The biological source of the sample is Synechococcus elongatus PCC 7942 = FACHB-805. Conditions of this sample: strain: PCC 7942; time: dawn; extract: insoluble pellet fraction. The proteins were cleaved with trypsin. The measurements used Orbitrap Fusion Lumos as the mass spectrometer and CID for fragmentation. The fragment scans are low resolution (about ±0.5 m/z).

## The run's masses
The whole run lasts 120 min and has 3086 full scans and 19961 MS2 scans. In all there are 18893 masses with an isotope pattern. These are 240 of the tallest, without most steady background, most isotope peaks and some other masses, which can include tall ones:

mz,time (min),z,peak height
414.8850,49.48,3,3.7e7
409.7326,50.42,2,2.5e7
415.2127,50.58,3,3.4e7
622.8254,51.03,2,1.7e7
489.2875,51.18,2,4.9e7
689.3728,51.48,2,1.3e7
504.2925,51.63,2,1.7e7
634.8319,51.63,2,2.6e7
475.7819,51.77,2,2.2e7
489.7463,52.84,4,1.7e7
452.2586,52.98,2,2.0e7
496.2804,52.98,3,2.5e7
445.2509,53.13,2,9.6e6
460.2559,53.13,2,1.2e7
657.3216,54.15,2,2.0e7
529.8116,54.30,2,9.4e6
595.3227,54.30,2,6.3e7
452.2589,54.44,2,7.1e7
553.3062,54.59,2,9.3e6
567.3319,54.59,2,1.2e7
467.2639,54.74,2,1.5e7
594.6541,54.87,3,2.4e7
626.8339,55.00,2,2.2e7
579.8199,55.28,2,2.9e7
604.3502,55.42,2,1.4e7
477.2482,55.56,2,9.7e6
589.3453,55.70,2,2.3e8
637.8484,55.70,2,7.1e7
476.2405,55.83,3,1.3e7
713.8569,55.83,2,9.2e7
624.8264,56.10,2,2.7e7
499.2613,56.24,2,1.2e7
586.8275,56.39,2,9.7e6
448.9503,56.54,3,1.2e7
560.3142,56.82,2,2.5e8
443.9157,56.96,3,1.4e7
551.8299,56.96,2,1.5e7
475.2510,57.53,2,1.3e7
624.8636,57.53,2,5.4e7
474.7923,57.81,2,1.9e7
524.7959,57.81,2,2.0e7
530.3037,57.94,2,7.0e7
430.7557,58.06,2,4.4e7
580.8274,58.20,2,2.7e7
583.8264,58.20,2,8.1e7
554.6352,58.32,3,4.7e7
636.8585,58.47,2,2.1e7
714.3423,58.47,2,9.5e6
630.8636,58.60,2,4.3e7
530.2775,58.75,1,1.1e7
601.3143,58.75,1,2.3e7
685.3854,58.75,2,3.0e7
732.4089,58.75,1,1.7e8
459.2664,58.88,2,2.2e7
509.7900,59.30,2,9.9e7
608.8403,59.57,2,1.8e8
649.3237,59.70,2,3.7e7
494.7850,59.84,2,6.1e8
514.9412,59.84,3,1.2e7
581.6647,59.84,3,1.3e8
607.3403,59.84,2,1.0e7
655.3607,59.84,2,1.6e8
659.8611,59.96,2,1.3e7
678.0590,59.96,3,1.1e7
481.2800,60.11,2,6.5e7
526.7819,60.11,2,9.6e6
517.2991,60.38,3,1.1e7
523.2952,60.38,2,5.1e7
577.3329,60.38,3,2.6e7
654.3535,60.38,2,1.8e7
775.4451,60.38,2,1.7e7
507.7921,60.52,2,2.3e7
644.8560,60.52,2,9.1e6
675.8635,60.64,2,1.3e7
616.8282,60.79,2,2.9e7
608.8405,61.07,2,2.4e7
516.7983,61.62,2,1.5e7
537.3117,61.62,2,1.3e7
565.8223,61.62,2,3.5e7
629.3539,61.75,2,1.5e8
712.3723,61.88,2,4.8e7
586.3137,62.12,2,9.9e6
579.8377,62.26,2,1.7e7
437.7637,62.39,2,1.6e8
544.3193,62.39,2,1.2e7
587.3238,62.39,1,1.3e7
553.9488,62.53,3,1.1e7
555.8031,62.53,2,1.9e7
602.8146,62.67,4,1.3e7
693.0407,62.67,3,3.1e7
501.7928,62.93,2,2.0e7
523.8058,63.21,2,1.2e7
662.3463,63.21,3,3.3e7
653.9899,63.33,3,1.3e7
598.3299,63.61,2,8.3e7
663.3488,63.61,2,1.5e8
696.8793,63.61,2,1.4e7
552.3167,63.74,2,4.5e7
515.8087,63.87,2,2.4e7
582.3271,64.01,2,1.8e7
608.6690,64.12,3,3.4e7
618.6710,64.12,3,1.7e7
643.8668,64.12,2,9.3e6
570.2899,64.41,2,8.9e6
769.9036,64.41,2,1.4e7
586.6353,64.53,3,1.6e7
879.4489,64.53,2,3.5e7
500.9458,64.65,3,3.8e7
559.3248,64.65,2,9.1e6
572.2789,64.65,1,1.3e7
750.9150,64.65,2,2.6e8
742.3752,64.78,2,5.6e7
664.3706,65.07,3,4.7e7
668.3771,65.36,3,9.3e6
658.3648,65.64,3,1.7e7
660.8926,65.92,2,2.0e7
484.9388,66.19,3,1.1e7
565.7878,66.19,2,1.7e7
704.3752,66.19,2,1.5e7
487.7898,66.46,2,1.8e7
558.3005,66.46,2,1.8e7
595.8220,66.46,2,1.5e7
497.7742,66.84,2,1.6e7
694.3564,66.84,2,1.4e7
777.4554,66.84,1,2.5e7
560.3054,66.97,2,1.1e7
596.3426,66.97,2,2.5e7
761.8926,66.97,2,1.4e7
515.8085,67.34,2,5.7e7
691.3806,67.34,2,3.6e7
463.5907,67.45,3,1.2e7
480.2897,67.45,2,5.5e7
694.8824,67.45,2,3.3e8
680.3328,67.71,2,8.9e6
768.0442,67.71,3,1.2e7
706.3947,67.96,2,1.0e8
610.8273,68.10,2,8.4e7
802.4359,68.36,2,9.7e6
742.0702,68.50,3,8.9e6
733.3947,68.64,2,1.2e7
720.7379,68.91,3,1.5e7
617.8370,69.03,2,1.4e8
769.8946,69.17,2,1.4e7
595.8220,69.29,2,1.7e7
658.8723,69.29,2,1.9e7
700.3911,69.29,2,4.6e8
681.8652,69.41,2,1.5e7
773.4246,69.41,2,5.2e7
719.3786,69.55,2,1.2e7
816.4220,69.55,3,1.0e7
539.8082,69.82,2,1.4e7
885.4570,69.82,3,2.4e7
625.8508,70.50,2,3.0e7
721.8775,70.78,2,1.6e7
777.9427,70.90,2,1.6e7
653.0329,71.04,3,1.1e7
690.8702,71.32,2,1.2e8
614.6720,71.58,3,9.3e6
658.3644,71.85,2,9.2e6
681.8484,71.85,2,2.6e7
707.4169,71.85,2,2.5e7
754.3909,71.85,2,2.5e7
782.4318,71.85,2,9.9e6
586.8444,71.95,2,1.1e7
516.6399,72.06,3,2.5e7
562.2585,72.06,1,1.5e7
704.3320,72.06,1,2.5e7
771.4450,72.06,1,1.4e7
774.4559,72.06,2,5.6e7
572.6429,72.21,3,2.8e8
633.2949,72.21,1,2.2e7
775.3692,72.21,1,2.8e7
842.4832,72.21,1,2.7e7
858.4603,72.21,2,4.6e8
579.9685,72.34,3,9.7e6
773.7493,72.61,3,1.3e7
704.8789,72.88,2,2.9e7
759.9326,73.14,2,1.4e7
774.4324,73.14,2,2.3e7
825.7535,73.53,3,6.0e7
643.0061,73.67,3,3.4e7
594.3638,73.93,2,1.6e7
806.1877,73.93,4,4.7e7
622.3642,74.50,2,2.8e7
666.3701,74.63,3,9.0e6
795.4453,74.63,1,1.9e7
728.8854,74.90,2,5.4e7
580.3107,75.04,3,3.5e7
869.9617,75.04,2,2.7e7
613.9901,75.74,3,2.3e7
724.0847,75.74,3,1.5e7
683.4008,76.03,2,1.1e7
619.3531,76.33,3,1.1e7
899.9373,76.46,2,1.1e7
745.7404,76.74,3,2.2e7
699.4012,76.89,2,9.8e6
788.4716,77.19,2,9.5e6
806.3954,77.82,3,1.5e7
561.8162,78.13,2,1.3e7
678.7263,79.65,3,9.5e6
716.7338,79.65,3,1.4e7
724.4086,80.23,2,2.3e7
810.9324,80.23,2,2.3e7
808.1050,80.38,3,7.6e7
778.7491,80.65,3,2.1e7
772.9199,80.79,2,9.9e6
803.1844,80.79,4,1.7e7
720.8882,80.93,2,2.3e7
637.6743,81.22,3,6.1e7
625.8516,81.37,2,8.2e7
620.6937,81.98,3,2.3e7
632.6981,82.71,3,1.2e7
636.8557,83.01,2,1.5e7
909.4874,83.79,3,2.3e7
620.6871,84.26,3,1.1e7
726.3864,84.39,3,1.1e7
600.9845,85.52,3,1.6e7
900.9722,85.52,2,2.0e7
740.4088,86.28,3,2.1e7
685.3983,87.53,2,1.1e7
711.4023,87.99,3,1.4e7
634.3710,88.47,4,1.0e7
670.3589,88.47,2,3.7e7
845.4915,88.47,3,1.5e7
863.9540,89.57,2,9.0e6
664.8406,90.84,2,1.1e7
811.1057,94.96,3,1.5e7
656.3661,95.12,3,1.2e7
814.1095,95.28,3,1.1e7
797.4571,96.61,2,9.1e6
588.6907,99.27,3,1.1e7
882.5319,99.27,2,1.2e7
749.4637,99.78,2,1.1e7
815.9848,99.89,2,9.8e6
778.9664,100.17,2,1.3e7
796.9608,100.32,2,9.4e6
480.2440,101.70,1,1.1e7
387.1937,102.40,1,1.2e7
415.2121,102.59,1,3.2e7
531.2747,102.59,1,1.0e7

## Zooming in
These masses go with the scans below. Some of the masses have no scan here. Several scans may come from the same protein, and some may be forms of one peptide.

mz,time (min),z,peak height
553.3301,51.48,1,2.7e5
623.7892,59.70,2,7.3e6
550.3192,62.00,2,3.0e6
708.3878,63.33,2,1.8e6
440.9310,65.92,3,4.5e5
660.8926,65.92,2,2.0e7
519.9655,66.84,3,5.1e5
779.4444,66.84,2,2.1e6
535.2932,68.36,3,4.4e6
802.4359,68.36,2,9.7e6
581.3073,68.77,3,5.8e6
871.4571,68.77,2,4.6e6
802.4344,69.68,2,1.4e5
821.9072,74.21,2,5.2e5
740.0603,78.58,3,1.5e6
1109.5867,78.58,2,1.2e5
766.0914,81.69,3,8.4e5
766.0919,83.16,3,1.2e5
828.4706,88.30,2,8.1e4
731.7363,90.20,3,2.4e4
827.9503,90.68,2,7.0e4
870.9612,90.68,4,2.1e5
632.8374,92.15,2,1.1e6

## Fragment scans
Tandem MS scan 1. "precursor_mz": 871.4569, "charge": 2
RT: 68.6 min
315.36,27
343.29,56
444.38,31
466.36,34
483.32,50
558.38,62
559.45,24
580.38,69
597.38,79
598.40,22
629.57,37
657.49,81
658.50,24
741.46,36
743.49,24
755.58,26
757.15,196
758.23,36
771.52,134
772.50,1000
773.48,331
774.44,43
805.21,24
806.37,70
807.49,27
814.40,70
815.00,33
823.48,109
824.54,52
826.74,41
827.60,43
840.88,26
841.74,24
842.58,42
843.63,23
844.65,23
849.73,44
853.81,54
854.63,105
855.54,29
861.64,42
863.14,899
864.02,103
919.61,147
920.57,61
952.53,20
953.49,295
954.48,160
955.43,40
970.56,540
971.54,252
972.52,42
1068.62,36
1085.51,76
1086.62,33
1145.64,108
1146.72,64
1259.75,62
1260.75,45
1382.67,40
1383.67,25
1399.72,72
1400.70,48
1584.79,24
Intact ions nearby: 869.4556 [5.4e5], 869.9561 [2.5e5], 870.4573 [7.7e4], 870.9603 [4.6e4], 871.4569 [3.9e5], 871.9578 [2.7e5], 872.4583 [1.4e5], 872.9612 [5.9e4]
Candidates, best first:
#1 [TMT6plex]-ITNVDFPENPRPN: firm, 99%
Source protein: DUF3887 domain-containing protein (Synpcc7942_0593, Q31QP4)
Interpreted peaks:
a1: 315.36
b1: 343.29
b2: 444.38
y4-NH3: 466.36
y4: 483.32
b3: 558.38
b3+i: 559.45
y5-NH3: 580.38
y5: 597.38
y5+i: 598.40
a4: 629.57
b4: 657.49
b4+i: 658.50
b5-NH3: 755.58
b11²⁺: 757.15
b5: 772.50
b5+i: 773.48
y7-NH3: 806.37
y7-NH3+i: 807.49
y7: 823.48
y7+i: 824.54
b6: 919.61
b6+i: 920.57
y8-H2O: 952.53
y8-NH3: 953.49
y8-NH3+i: 954.48
y8: 970.56
y8+i: 971.54
y9-NH3: 1068.62
y9: 1085.51
y9+i: 1086.62
b8: 1145.64
b8+i: 1146.72
b9: 1259.75
b9+i: 1260.75
y12-NH3: 1382.67
y12-NH3+i: 1383.67
y12: 1399.72
y12+i: 1400.70

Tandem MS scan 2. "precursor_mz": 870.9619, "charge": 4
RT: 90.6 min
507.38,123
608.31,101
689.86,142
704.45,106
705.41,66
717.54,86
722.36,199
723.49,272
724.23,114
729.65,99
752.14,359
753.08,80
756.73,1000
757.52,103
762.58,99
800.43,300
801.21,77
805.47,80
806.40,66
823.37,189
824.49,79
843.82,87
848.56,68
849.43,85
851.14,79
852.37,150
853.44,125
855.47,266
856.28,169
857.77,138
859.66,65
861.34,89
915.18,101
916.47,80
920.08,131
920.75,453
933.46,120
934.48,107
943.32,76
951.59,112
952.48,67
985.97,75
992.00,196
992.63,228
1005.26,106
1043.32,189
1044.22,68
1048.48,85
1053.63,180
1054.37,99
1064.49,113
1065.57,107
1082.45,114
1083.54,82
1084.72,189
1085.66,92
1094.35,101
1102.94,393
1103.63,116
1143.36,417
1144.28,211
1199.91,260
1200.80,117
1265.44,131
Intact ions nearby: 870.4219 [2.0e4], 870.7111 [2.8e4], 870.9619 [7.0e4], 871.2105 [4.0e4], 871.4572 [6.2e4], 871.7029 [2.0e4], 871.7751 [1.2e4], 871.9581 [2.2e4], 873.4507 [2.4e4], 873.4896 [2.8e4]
Candidates, best first:
#1 [TMT6plex]-VN[Deamidated]GFSIAAIDQRPGLDTVTVLMQTNTGQFR with an M+1 precursor: good, 90%
Source protein: DUF3887 domain-containing protein (Synpcc7942_0593, Q31QP4)
Interpreted peaks:
y4: 507.38
y5: 608.31
y6: 722.36
b12²⁺: 752.14
b13²⁺: 800.43
y7-H2O: 805.47
y7: 823.37
y7+i: 824.49
b6: 848.56
y8-H2O: 933.46
b16²⁺: 943.32
y8: 951.59
y8+i: 952.48
b18²⁺: 1043.32
y9-H2O: 1064.49
y9: 1082.45
y9+i: 1083.54
b19-H2O²⁺: 1084.72
b9: 1103.63
b20²⁺: 1143.36
b21²⁺: 1199.91
b22²⁺: 1265.44

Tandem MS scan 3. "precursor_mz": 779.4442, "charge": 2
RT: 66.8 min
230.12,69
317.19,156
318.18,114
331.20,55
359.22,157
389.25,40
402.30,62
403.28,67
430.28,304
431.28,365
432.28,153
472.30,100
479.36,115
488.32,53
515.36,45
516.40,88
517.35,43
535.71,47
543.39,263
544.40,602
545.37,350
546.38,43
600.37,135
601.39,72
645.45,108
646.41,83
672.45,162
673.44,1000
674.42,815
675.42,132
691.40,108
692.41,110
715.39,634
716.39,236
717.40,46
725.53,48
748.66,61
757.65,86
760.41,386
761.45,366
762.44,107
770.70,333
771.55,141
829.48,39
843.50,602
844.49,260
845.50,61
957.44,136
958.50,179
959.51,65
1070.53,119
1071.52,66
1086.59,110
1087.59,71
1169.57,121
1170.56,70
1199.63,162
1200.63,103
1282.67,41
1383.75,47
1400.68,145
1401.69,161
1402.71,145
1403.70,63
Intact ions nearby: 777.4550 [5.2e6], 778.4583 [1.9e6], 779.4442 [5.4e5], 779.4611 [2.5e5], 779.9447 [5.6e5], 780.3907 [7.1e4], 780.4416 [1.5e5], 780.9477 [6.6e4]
Candidates, best first:
#1 [TMT6plex]-ELQDNQIVLTR: firm, 99%
Source protein: Uncharacterized protein (Synpcc7942_0759, Q31Q78)
Interpreted peaks:
a1: 331.20
b1: 359.22
y3: 389.25
b2: 472.30
y4: 488.32
b3: 600.37
b4: 715.39
b4+i: 716.39
prec-H2O²⁺: 770.70
b5: 829.48
y7: 843.50
y7+i: 844.49
b6: 957.44
y8: 958.50
y8+i: 959.51
b7: 1070.53
b7+i: 1071.52
y9: 1086.59
y9+i: 1087.59
b8: 1169.57
b8+i: 1170.56
y10: 1199.63
y10+i: 1200.63
b9: 1282.67
b10: 1383.75

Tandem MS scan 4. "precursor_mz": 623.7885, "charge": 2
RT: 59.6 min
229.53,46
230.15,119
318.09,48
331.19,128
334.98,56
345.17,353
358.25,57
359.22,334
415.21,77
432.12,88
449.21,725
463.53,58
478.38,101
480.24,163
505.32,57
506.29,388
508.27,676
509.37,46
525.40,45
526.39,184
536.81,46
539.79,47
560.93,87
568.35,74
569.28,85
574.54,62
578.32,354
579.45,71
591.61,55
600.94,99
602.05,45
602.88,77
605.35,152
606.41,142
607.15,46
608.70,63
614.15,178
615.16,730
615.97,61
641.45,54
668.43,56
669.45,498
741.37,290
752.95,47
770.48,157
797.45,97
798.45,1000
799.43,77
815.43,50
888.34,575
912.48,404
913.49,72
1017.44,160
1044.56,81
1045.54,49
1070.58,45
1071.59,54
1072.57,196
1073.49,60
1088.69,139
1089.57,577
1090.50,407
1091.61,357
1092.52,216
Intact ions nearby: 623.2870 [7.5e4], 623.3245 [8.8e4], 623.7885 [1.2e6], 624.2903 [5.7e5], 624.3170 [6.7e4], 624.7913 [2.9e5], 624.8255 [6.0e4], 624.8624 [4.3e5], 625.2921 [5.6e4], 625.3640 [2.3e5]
Candidates, best first:
#1 [TMT6plex]-EFYENC[Carbamidomethyl]R: firm, 99%
Source protein: Polyamine aminopropyltransferase (speE, Q31QK9)
Interpreted peaks:
y2-NH3: 318.09
a1: 331.19
b1: 359.22
y3-NH3: 432.12
y3: 449.21
a2: 478.38
b2: 506.29
y4: 578.32
y4+i: 579.45
prec-H2O²⁺: 615.16
a3: 641.45
b3: 669.45
y5: 741.37
a4: 770.48
b4: 798.45
b4+i: 799.43
y6: 888.34
b5: 912.48
b5+i: 913.49
a6: 1044.56
b6: 1072.57
b6+i: 1073.49

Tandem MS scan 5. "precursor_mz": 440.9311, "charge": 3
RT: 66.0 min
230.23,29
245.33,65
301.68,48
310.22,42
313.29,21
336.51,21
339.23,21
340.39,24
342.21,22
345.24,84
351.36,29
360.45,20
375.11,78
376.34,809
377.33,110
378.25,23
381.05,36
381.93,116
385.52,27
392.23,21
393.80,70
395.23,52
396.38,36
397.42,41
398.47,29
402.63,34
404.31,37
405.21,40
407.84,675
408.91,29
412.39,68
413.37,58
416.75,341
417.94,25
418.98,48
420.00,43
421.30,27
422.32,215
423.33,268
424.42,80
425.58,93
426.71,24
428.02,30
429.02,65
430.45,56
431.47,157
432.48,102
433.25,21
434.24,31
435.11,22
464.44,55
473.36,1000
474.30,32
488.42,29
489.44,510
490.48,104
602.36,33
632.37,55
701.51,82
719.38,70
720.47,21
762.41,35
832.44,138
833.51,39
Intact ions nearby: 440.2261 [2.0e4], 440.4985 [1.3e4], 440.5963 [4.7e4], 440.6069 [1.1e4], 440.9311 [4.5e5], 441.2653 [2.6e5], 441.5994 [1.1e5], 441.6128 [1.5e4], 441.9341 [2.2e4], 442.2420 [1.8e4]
Candidates, best first:
#1 [TMT6plex]-DDTASILK[TMT6plex]: firm, 99%
Source protein: DUF3887 domain-containing protein (Synpcc7942_0593, Q31QP4)
Interpreted peaks:
b1 or y4²⁺: 345.24
y1: 376.34
y1+i: 377.33
b6-H2O²⁺: 407.84
b6²⁺: 416.75
y6-H2O²⁺: 422.32
y6²⁺: 431.47
b7²⁺: 473.36
y2: 489.44
y2+i: 490.48
b4: 632.37
b5: 719.38
b5+i: 720.47
b6: 832.44
b6+i: 833.51

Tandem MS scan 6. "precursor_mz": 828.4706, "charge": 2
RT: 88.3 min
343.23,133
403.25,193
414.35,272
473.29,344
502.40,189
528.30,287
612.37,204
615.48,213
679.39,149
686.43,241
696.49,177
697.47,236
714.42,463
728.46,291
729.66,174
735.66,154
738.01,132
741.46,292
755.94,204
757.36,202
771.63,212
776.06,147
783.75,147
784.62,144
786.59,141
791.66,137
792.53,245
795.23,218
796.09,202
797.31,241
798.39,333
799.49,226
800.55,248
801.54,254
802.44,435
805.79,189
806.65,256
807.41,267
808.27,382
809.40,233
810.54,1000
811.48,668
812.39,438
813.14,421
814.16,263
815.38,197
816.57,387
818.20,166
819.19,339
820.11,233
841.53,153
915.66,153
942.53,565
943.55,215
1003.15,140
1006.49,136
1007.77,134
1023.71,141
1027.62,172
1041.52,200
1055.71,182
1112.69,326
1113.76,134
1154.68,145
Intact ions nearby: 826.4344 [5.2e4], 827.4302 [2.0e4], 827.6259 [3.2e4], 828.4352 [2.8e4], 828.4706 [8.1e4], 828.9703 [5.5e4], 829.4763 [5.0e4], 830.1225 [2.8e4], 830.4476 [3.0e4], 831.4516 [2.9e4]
Candidates, best first:
#1 NAGTEAGITLLLVEVR: firm, 99%
Source protein: DUF3887 domain-containing protein (Synpcc7942_0593, Q31QP4)
Interpreted peaks:
y3: 403.25
b5: 473.29
y4: 502.40
y9²⁺: 528.30
y5: 615.48
b8: 714.42
y6: 728.46
y15²⁺: 771.63
b9-H2O: 797.31
b9-NH3: 798.39
prec-H2O²⁺: 819.19
y7: 841.53
y8: 942.53
y8+i: 943.55
b11: 1041.52
y9: 1055.71
y10: 1112.69
y10+i: 1113.76
b12: 1154.68

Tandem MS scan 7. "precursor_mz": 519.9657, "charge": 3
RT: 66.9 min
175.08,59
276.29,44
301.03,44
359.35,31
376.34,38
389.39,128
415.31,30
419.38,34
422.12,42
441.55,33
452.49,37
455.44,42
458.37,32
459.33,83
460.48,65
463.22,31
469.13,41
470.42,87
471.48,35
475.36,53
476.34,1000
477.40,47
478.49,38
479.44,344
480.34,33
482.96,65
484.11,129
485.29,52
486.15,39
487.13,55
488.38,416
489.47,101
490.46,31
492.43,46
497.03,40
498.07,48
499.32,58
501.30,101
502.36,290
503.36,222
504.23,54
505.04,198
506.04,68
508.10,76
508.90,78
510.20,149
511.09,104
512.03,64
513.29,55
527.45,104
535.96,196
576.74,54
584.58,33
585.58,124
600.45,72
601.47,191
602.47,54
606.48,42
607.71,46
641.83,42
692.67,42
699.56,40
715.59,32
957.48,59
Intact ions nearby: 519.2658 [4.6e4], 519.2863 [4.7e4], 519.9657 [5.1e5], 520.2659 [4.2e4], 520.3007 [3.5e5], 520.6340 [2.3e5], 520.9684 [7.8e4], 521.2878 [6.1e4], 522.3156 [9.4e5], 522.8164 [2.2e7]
The same neutral mass as scan 3, at another charge and at about the same time. Recurring here: scan 3's b1, b4, b6, y3 and y4.
Candidates, best first:
#1 [TMT6plex]-ELQDNQIVLTR: firm, 99%
Source protein: Uncharacterized protein (Synpcc7942_0759, Q31Q78)
Interpreted peaks:
y1: 175.08
y2: 276.29
b1: 359.35
y3: 389.39
y4-H2O or b6-H2O²⁺: 470.42
b6²⁺: 479.44
y4: 488.38
y4+i: 489.47
b7²⁺: 535.96
b8²⁺: 585.58
y5: 601.47
y5+i: 602.47
b4: 715.59
b6: 957.48

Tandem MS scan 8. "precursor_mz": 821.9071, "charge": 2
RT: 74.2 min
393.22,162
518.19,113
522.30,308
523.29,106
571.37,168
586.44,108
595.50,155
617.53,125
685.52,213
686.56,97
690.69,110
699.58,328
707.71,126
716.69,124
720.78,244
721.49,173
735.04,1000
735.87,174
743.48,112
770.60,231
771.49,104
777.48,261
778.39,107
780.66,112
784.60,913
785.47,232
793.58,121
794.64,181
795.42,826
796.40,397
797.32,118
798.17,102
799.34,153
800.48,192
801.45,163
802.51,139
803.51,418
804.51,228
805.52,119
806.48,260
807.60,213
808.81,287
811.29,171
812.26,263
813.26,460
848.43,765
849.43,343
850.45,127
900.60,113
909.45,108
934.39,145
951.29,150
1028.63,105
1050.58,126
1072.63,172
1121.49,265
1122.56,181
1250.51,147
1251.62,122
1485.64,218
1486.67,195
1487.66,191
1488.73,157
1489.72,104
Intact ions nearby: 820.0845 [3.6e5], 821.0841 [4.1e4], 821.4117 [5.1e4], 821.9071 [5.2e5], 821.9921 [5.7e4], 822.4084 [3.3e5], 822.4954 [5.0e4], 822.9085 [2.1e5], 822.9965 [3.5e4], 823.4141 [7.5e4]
Candidates, best first:
#1 [TMT6plex]-YEASDRPWYAVG: firm, 99%
Source protein: HAD-superfamily subfamily IA (Synpcc7942_2346, Q31KP3)
Interpreted peaks:
b1: 393.22
b2: 522.30
b2+i: 523.29
y5: 595.50
b9²⁺: 699.58
b10²⁺: 735.04
b5-H2O: 777.48
b5-H2O+i: 778.39
b11²⁺: 784.60
b5: 795.42
b5+i: 796.40
prec-H2O²⁺: 813.26
y7: 848.43
y7+i: 849.43
b6-NH3: 934.39
b6: 951.29
y9: 1050.58
y10: 1121.49
y10+i: 1122.56
y11: 1250.51
y11+i: 1251.62

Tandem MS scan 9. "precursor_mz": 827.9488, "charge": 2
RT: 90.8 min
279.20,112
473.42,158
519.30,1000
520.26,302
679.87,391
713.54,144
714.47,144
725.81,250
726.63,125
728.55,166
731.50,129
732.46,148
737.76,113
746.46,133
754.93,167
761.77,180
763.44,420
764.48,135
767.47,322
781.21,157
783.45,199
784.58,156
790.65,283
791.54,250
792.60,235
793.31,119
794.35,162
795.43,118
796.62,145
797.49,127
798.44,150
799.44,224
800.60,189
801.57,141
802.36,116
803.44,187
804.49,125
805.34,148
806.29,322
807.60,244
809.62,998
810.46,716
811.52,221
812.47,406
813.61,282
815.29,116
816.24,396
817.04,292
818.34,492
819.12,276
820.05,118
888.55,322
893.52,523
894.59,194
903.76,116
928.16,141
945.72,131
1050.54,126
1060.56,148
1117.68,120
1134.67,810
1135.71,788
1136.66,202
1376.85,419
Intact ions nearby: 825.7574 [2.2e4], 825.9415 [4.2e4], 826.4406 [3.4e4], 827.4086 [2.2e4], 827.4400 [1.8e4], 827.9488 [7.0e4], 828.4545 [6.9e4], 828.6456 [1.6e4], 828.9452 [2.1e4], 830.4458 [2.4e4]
Candidates, best first:
#1 [TMT6plex]-DFILGITAGGTTPY: speculative, 30%
Source protein: N-acetylmuramic acid 6-phosphate etherase (murQ, O33701), if the peptide is right
Interpreted peaks:
y2: 279.20
y8: 767.47
b6: 888.55
y11: 1050.54
b8: 1060.56
b9: 1117.68
b12: 1376.85

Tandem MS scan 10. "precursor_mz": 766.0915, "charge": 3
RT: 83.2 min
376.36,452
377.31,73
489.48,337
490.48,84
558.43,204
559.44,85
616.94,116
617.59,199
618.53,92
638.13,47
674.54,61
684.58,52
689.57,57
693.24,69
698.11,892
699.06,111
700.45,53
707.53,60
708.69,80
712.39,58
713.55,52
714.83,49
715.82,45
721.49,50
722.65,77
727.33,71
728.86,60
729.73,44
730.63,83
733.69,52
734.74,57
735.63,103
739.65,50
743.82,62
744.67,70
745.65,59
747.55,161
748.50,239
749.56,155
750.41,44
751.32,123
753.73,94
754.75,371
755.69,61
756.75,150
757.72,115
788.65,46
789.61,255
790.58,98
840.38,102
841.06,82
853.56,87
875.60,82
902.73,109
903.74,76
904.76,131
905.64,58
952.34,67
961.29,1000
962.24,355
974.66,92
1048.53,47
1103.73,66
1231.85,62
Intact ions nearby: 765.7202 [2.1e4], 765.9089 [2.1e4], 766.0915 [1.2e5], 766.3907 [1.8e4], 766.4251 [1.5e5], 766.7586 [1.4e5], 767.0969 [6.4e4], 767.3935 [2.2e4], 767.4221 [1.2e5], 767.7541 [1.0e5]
Candidates, best first:
#1 [TMT6plex]-SQLPGYVEQYLN[Deamidated]GQIK[TMT6plex]: good, 90%
Source protein: S-(hydroxymethyl)glutathione dehydrogenase (Synpcc7942_0459, Q31R28)
Interpreted peaks:
y1: 376.36
y1+i: 377.31
y2: 489.48
y2+i: 490.48
b3: 558.43
b3+i: 559.44
y3: 617.59
y3+i: 618.53
y4: 674.54
b10²⁺: 698.11
b5: 712.39
b11²⁺: 754.75
y5: 789.61
y5+i: 790.58
b13²⁺: 840.38
b6: 875.60
y6: 902.73
y6+i: 903.74
b14²⁺: 904.76
b15²⁺: 961.29
b7: 974.66
b8: 1103.73
b9: 1231.85

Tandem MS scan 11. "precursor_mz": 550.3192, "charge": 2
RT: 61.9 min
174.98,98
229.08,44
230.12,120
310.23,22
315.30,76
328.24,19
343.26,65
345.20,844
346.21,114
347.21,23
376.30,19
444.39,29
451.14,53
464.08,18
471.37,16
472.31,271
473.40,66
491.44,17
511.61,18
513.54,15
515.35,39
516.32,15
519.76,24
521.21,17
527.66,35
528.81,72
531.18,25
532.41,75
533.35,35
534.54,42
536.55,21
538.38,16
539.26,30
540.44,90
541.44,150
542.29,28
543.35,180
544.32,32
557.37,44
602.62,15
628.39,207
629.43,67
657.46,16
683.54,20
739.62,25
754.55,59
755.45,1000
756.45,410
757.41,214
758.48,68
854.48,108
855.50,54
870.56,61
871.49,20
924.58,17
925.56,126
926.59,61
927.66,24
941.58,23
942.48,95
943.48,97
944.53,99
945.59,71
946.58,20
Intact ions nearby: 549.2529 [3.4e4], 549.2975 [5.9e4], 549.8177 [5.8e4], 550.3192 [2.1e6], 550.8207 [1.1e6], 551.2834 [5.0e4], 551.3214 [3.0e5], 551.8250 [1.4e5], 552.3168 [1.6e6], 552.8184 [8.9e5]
Candidates, best first:
#1 [TMT6plex]-LEAPDVAR: firm, 99%
Source protein: tRNA threonylcarbamoyladenosine biosynthesis protein TsaE (Synpcc7942_0387, Q31RA0)
Interpreted peaks:
y1: 174.98
y2-NH3: 229.08
a1: 315.30
b1: 343.26
y3: 345.20
a2: 444.39
b2: 472.31
b2+i: 473.40
a3: 515.35
y5-H2O: 539.26
prec-H2O²⁺: 541.44
b3: 543.35
b3+i: 544.32
y5: 557.37
y6: 628.39
y6+i: 629.43
b5: 755.45
b5+i: 756.45
y7: 757.41
y7+i: 758.48
b6: 854.48
b6+i: 855.50
b7: 925.56
b7+i: 926.59

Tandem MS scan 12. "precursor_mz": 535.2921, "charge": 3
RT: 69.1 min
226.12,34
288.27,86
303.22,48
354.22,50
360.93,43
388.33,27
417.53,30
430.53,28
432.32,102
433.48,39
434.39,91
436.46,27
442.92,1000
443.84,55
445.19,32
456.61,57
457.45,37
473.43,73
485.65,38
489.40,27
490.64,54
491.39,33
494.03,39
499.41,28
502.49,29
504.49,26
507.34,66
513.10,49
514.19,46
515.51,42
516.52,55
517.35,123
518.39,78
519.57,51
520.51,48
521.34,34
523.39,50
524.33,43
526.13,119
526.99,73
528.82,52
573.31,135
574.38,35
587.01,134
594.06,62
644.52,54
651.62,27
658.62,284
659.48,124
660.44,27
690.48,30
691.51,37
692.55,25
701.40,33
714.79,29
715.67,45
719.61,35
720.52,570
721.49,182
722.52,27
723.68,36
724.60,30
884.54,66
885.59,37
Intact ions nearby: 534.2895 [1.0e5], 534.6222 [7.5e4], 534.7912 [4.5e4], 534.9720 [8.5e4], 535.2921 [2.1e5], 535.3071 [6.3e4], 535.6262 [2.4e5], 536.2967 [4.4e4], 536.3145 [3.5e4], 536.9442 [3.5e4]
Candidates, best first:
#1 [TMT6plex]-TELFPQQVEQR: firm, 99%
Source protein: DUF3887 domain-containing protein (Synpcc7942_0593, Q31QP4)
Interpreted peaks:
y3: 432.32
y3+i: 433.48
y7²⁺: 442.92
b3 or y9²⁺: 573.31
b8²⁺: 587.01
b4: 720.52
b4+i: 721.49
y7: 884.54
y7+i: 885.59

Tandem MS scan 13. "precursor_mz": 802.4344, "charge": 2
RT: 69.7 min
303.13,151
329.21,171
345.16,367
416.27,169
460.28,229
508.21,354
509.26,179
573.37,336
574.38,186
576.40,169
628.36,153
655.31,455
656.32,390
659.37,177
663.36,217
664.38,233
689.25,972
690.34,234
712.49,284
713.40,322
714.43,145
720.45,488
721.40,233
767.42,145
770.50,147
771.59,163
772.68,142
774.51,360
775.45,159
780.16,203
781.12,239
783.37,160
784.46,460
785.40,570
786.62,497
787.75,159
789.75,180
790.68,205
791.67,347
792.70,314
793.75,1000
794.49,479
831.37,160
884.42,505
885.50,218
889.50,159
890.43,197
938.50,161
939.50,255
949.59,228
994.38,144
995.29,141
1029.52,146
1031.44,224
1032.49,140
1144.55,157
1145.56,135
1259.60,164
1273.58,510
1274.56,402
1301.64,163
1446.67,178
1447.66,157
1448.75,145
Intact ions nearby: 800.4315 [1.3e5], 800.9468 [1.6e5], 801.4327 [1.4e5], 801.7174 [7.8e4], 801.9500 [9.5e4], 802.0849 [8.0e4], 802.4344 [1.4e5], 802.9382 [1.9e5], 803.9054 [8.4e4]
Candidates, best first:
#1 [TMT6plex]-TELFPQQVEQR: firm, 99%
Source protein: DUF3887 domain-containing protein (Synpcc7942_0593, Q31QP4)
Interpreted peaks:
y2 or a1: 303.13
b2: 460.28
b3: 573.37
y5: 659.37
b4: 720.45
b4+i: 721.40
prec-H2O²⁺: 793.75
y7: 884.42
y7+i: 885.50
y8: 1031.44
y8+i: 1032.49
y9: 1144.55
y9+i: 1145.56
y10: 1273.58
y10+i: 1274.56
b9: 1301.64

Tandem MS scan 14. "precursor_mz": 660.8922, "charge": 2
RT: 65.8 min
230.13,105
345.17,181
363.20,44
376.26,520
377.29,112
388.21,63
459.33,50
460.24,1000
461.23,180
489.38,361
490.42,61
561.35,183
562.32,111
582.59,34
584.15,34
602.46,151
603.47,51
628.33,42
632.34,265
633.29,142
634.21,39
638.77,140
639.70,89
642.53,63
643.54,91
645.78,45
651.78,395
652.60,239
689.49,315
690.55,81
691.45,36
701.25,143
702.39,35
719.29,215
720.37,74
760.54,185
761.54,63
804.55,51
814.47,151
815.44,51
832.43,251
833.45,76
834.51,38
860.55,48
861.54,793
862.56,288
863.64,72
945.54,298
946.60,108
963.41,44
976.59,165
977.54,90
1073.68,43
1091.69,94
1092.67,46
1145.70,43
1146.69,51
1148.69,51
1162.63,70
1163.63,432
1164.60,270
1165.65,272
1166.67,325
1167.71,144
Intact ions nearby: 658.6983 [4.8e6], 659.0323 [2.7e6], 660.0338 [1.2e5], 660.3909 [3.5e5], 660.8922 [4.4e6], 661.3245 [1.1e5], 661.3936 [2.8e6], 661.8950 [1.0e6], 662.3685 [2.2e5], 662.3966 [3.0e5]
The same neutral mass as scan 5, at another charge and at about the same time. The peaks in common include that scan's b4, b5, b6, y1 and y2.
Candidates, best first:
#1 [TMT6plex]-DDTASILK[TMT6plex]: firm, 99%
Source protein: DUF3887 domain-containing protein (Synpcc7942_0593, Q31QP4)
Interpreted peaks:
b1: 345.17
y1: 376.26
y1+i: 377.29
b2: 460.24
b2+i: 461.23
y2: 489.38
y2+i: 490.42
b3: 561.35
y3: 602.46
y3+i: 603.47
b4: 632.34
b4+i: 633.29
prec-H2O²⁺: 651.78
y4: 689.49
y4+i: 690.55
b5-H2O: 701.25
b5-H2O+i: 702.39
b5: 719.29
b5+i: 720.37
y5: 760.54
y5+i: 761.54
a6: 804.55
b6-H2O: 814.47
b6: 832.43
b6+i: 833.45
y6: 861.54
y6+i: 862.56
b7: 945.54
b7+i: 946.60
y7: 976.59
y7+i: 977.54

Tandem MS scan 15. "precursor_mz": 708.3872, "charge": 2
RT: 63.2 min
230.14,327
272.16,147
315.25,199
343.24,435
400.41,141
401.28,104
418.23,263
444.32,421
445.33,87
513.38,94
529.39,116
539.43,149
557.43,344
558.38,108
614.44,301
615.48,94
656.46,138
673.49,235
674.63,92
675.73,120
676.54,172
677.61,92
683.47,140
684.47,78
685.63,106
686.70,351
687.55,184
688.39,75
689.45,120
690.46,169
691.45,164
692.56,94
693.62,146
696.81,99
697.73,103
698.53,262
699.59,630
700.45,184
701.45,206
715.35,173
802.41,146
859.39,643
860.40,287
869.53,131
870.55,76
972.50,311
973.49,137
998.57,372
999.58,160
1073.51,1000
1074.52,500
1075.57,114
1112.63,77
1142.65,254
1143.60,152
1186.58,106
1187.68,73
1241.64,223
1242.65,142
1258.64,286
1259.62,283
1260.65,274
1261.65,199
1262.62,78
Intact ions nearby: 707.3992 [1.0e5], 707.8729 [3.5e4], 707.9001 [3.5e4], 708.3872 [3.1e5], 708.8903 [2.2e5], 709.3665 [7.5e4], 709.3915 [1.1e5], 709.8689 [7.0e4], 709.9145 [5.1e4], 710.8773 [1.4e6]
Candidates, best first:
#1 [TMT6plex]-ITIGSPAENER: firm, 99%
Source protein: Histidinol-phosphate aminotransferase (hisC, Q31PF9)
Interpreted peaks:
a1: 315.25
b1: 343.24
y3: 418.23
b2: 444.32
b2+i: 445.33
a3: 529.39
b3-H2O: 539.43
b3: 557.43
b3+i: 558.38
b4: 614.44
b4+i: 615.48
a5: 673.49
b5-H2O: 683.47
b5-H2O+i: 684.47
prec-H2O²⁺: 699.59
b5: 701.45
y6: 715.35
y7: 802.41
y8: 859.39
y8+i: 860.40
b7: 869.53
b7+i: 870.55
y9: 972.50
y9+i: 973.49
b8: 998.57
b8+i: 999.58
y10: 1073.51
y10+i: 1074.52
b9: 1112.63
b10: 1241.64
b10+i: 1242.65

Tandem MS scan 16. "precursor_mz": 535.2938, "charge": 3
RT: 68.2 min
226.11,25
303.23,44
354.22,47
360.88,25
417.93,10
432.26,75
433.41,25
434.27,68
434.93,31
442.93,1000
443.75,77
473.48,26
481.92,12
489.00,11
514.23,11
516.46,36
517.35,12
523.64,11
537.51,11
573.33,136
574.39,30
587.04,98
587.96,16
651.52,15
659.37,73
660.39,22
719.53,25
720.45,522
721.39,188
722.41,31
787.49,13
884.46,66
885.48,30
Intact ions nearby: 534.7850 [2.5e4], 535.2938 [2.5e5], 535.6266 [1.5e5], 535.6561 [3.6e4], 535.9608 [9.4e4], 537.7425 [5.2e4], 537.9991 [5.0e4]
The same precursor as scan 12. Shared peaks include scan 12's b4, b8²⁺, y7 and y7²⁺.
Candidates, best first:
#1 [TMT6plex]-TELFPQQVEQR: firm, 99%
Source protein: DUF3887 domain-containing protein (Synpcc7942_0593, Q31QP4)
Interpreted peaks:
y7²⁺: 442.93
b6²⁺: 473.48
y8²⁺: 516.46
b3: 573.33
b3+i: 574.39
b8²⁺: 587.04
y5: 659.37
y5+i: 660.39
b4: 720.45
b4+i: 721.39
y6: 787.49
y7: 884.46
y7+i: 885.48

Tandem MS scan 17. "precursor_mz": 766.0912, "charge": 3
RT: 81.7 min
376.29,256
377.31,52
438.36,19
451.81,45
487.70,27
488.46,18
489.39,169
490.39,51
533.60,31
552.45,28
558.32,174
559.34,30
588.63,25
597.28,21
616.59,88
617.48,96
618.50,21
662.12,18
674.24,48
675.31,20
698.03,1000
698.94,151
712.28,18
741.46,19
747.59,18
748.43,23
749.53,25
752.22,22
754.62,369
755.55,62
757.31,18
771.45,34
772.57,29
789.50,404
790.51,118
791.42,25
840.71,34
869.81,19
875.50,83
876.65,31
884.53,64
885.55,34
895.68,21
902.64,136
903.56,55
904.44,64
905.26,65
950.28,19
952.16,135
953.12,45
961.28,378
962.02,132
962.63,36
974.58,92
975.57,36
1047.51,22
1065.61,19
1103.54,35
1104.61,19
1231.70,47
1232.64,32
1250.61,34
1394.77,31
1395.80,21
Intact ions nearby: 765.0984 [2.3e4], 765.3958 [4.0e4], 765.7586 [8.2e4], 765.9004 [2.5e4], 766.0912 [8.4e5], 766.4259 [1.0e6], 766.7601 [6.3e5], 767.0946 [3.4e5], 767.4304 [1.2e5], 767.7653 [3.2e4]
The same precursor as scan 10, but 2 min earlier. Shared peaks include that scan's b11²⁺, b14²⁺, b15²⁺, y1, y2, y3, y5 and y6.
Candidates, best first:
#1 [TMT6plex]-SQLPGYVEQYLN[Deamidated]GQIK[TMT6plex]: good, 95%
Source protein: S-(hydroxymethyl)glutathione dehydrogenase (Synpcc7942_0459, Q31R28)
Interpreted peaks:
y1: 376.29
y1+i: 377.31
y6²⁺: 451.81
y2: 489.39
y2+i: 490.39
b8²⁺: 552.45
b3: 558.32
b3+i: 559.34
y8²⁺: 597.28
b9²⁺: 616.59
y3: 617.48
y3+i: 618.50
b10²⁺: 698.03
b11²⁺: 754.62
y5-H2O: 771.45
y5: 789.50
y5+i: 790.51
b6: 875.50
b6+i: 876.65
y6-H2O: 884.53
y6: 902.64
y6+i: 903.56
b14²⁺: 904.44
b15-H2O²⁺: 952.16
b15²⁺: 961.28
b7: 974.58
b7+i: 975.57
y7: 1065.61
b8: 1103.54
b8+i: 1104.61
b9: 1231.70
b9+i: 1232.64
b10: 1394.77
b10+i: 1395.80

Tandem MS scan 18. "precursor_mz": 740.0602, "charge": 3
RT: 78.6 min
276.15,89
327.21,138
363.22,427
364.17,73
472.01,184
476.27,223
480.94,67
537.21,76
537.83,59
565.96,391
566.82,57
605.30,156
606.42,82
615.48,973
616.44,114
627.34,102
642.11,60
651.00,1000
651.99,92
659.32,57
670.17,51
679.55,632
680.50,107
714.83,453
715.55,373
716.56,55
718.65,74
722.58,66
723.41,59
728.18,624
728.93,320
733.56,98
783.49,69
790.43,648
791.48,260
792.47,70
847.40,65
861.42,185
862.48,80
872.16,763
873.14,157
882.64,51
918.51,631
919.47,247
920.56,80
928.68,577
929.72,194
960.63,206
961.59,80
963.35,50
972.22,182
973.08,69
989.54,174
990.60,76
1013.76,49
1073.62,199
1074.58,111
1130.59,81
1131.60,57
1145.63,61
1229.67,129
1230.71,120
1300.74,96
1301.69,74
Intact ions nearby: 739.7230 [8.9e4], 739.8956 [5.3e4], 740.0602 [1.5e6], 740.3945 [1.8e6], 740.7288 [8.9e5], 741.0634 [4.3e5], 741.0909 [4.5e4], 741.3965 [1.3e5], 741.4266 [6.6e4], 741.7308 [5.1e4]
Candidates, best first:
#1 [TMT6plex]-GWGESTIIGVAGAGQEISTR: firm, 99%
Source protein: S-(hydroxymethyl)glutathione dehydrogenase (Synpcc7942_0459, Q31R28)
Interpreted peaks:
y2: 276.15
y3: 363.22
y3+i: 364.17
y4: 476.27
b9²⁺: 565.96
y5: 605.30
y5+i: 606.42
b10²⁺: 615.48
b11-H2O²⁺: 642.11
b11²⁺: 651.00
b4: 659.32
b12²⁺: 679.55
b13²⁺: 714.83
y7: 790.43
y7+i: 791.48
b6: 847.40
y8: 861.42
y8+i: 862.48
b16²⁺: 872.16
y9: 918.51
y9+i: 919.47
b17²⁺: 928.68
b7: 960.63
b7+i: 961.59
b18²⁺: 972.22
y10: 989.54
y10+i: 990.60
b19-H2O²⁺: 1013.76
b8: 1073.62
b8+i: 1074.58
b9: 1130.59
b9+i: 1131.60
y12: 1145.63
b10: 1229.67
b10+i: 1230.71
b11: 1300.74
b11+i: 1301.69

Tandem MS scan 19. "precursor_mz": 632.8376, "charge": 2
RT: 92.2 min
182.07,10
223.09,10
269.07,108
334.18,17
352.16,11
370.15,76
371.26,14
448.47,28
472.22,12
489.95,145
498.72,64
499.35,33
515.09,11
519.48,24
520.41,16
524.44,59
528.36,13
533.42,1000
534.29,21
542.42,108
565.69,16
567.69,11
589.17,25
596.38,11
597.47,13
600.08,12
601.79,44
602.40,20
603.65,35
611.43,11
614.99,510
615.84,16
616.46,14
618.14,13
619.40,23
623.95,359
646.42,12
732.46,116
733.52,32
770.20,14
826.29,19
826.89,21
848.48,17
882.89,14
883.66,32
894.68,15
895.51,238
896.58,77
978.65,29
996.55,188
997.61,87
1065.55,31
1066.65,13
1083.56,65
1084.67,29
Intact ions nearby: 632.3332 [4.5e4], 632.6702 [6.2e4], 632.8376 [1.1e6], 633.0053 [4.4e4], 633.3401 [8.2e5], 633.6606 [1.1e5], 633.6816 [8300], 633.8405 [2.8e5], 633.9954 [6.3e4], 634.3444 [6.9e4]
Candidates, best first:
#1 [TMT6plex]-LEFLYTSY: firm, 99%
Source protein: Uncharacterized protein (Synpcc7942_0759, Q31Q78)
Interpreted peaks:
y1: 182.07
y2: 269.07
y3: 370.15
y3+i: 371.26
y4: 533.42
y4+i: 534.29
b3: 619.40
prec-H2O²⁺: 623.95
b4: 732.46
b4+i: 733.52
b5: 895.51
b5+i: 896.58
b6-H2O: 978.65
b6: 996.55
b6+i: 997.61
b7-H2O: 1065.55
b7-H2O+i: 1066.65
b7: 1083.56
b7+i: 1084.67

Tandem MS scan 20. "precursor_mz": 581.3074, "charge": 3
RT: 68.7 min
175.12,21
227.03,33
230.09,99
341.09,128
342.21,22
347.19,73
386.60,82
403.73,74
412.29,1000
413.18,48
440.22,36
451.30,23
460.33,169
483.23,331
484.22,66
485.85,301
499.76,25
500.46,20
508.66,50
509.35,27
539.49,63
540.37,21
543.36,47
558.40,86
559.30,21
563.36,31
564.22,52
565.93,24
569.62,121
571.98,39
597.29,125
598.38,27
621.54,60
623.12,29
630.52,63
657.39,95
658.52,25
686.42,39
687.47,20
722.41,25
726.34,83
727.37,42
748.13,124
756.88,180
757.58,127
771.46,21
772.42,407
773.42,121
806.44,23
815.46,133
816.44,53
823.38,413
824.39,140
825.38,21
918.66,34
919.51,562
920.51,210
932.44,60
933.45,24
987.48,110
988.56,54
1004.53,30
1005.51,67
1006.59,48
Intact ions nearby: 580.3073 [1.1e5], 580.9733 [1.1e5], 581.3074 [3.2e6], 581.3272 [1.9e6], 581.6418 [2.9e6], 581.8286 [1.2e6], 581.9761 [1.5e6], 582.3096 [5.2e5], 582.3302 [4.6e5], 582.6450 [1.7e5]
The same neutral mass as scan 1, in a different charge state and at about the same time. The peaks in common include scan 1's b3, b4, b5, b6, b11²⁺, y4, y5 and y7.
Candidates, best first:
#1 [TMT6plex]-ITNVDFPENPRPN: firm, 99%
Source protein: DUF3887 domain-containing protein (Synpcc7942_0593, Q31QP4)
Interpreted peaks:
y2: 230.09
y7²⁺: 412.29
b6²⁺: 460.33
y4: 483.23
y4+i: 484.22
y8²⁺: 485.85
b7-H2O²⁺: 499.76
y9²⁺: 543.36
b3: 558.40
b3+i: 559.30
y5: 597.29
y5+i: 598.38
b4: 657.39
b4+i: 658.52
y6: 726.34
y6+i: 727.37
b11-H2O²⁺: 748.13
b11²⁺: 756.88
b5: 772.42
b5+i: 773.42
y7: 823.38
y7+i: 824.39
b6: 919.51
b6+i: 920.51

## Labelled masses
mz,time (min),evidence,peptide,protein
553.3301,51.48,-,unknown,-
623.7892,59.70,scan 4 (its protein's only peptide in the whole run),[TMT6plex]-EFYENC[Carbamidomethyl]R,speE (rests on one peptide)
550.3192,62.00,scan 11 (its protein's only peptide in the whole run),[TMT6plex]-LEAPDVAR,tRNA threonylcarbamoyladenosine biosynthesis protein TsaE (Q31RA0) (rests on one peptide)
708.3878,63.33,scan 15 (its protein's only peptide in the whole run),[TMT6plex]-ITIGSPAENER,hisC (rests on one peptide)
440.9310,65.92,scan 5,[TMT6plex]-DDTASILK[TMT6plex],DUF3887 domain-containing protein (Q31QP4)
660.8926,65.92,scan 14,[TMT6plex]-DDTASILK[TMT6plex],DUF3887 domain-containing protein (Q31QP4)
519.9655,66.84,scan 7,[TMT6plex]-ELQDNQIVLTR,Uncharacterized protein (Q31Q78)
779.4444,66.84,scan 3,[TMT6plex]-ELQDNQIVLTR,Uncharacterized protein (Q31Q78)
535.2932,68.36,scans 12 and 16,[TMT6plex]-TELFPQQVEQR,DUF3887 domain-containing protein (Q31QP4)
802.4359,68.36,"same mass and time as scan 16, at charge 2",[TMT6plex]-TELFPQQVEQR,DUF3887 domain-containing protein (Q31QP4)
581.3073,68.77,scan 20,[TMT6plex]-ITNVDFPENPRPN,DUF3887 domain-containing protein (Q31QP4)
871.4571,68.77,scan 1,[TMT6plex]-ITNVDFPENPRPN,DUF3887 domain-containing protein (Q31QP4)
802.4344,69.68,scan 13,[TMT6plex]-TELFPQQVEQR,DUF3887 domain-containing protein (Q31QP4)
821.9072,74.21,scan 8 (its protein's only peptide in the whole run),[TMT6plex]-YEASDRPWYAVG,HAD-superfamily subfamily IA (Q31KP3) (rests on one peptide)
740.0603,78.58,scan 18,[TMT6plex]-GWGESTIIGVAGAGQEISTR,S-(hydroxymethyl)glutathione dehydrogenase (Q31R28)
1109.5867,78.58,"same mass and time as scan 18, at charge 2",[TMT6plex]-GWGESTIIGVAGAGQEISTR,S-(hydroxymethyl)glutathione dehydrogenase (Q31R28)
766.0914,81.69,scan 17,[TMT6plex]-SQLPGYVEQYLN[Deamidated]GQIK[TMT6plex],S-(hydroxymethyl)glutathione dehydrogenase (Q31R28)
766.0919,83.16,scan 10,[TMT6plex]-SQLPGYVEQYLN[Deamidated]GQIK[TMT6plex],S-(hydroxymethyl)glutathione dehydrogenase (Q31R28)
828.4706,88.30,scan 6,NAGTEAGITLLLVEVR,DUF3887 domain-containing protein (Q31QP4)
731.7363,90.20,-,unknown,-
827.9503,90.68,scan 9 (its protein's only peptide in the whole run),[TMT6plex]-DFILGITAGGTTPY (only a guess),"murQ, if the peptide is right (rests on one peptide)"
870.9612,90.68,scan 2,[TMT6plex]-VN[Deamidated]GFSIAAIDQRPGLDTVTVLMQTNTGQFR with an M+1 precursor,DUF3887 domain-containing protein (Q31QP4)
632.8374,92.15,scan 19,[TMT6plex]-LEFLYTSY,Uncharacterized protein (Q31Q78)

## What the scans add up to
- Scans 1, 2, 5, 6, 12, 13, 14, 16 and 20: 5 peptides of DUF3887 domain-containing protein (Synpcc7942_0593, Q31QP4). These scans cover residues 59-66, 95-124, 176-186, 205-220 and 238-250 of its 250 residues.
- Scans 3, 7 and 19: 2 peptides of Uncharacterized protein (Synpcc7942_0759, Q31Q78). These scans cover residues 268-275 and 448-458 of its 459 residues.
- Scans 10, 17 and 18: 2 peptides of S-(hydroxymethyl)glutathione dehydrogenase (Synpcc7942_0459, Q31R28). These scans cover residues 280-299 and 321-336 of its 369 residues.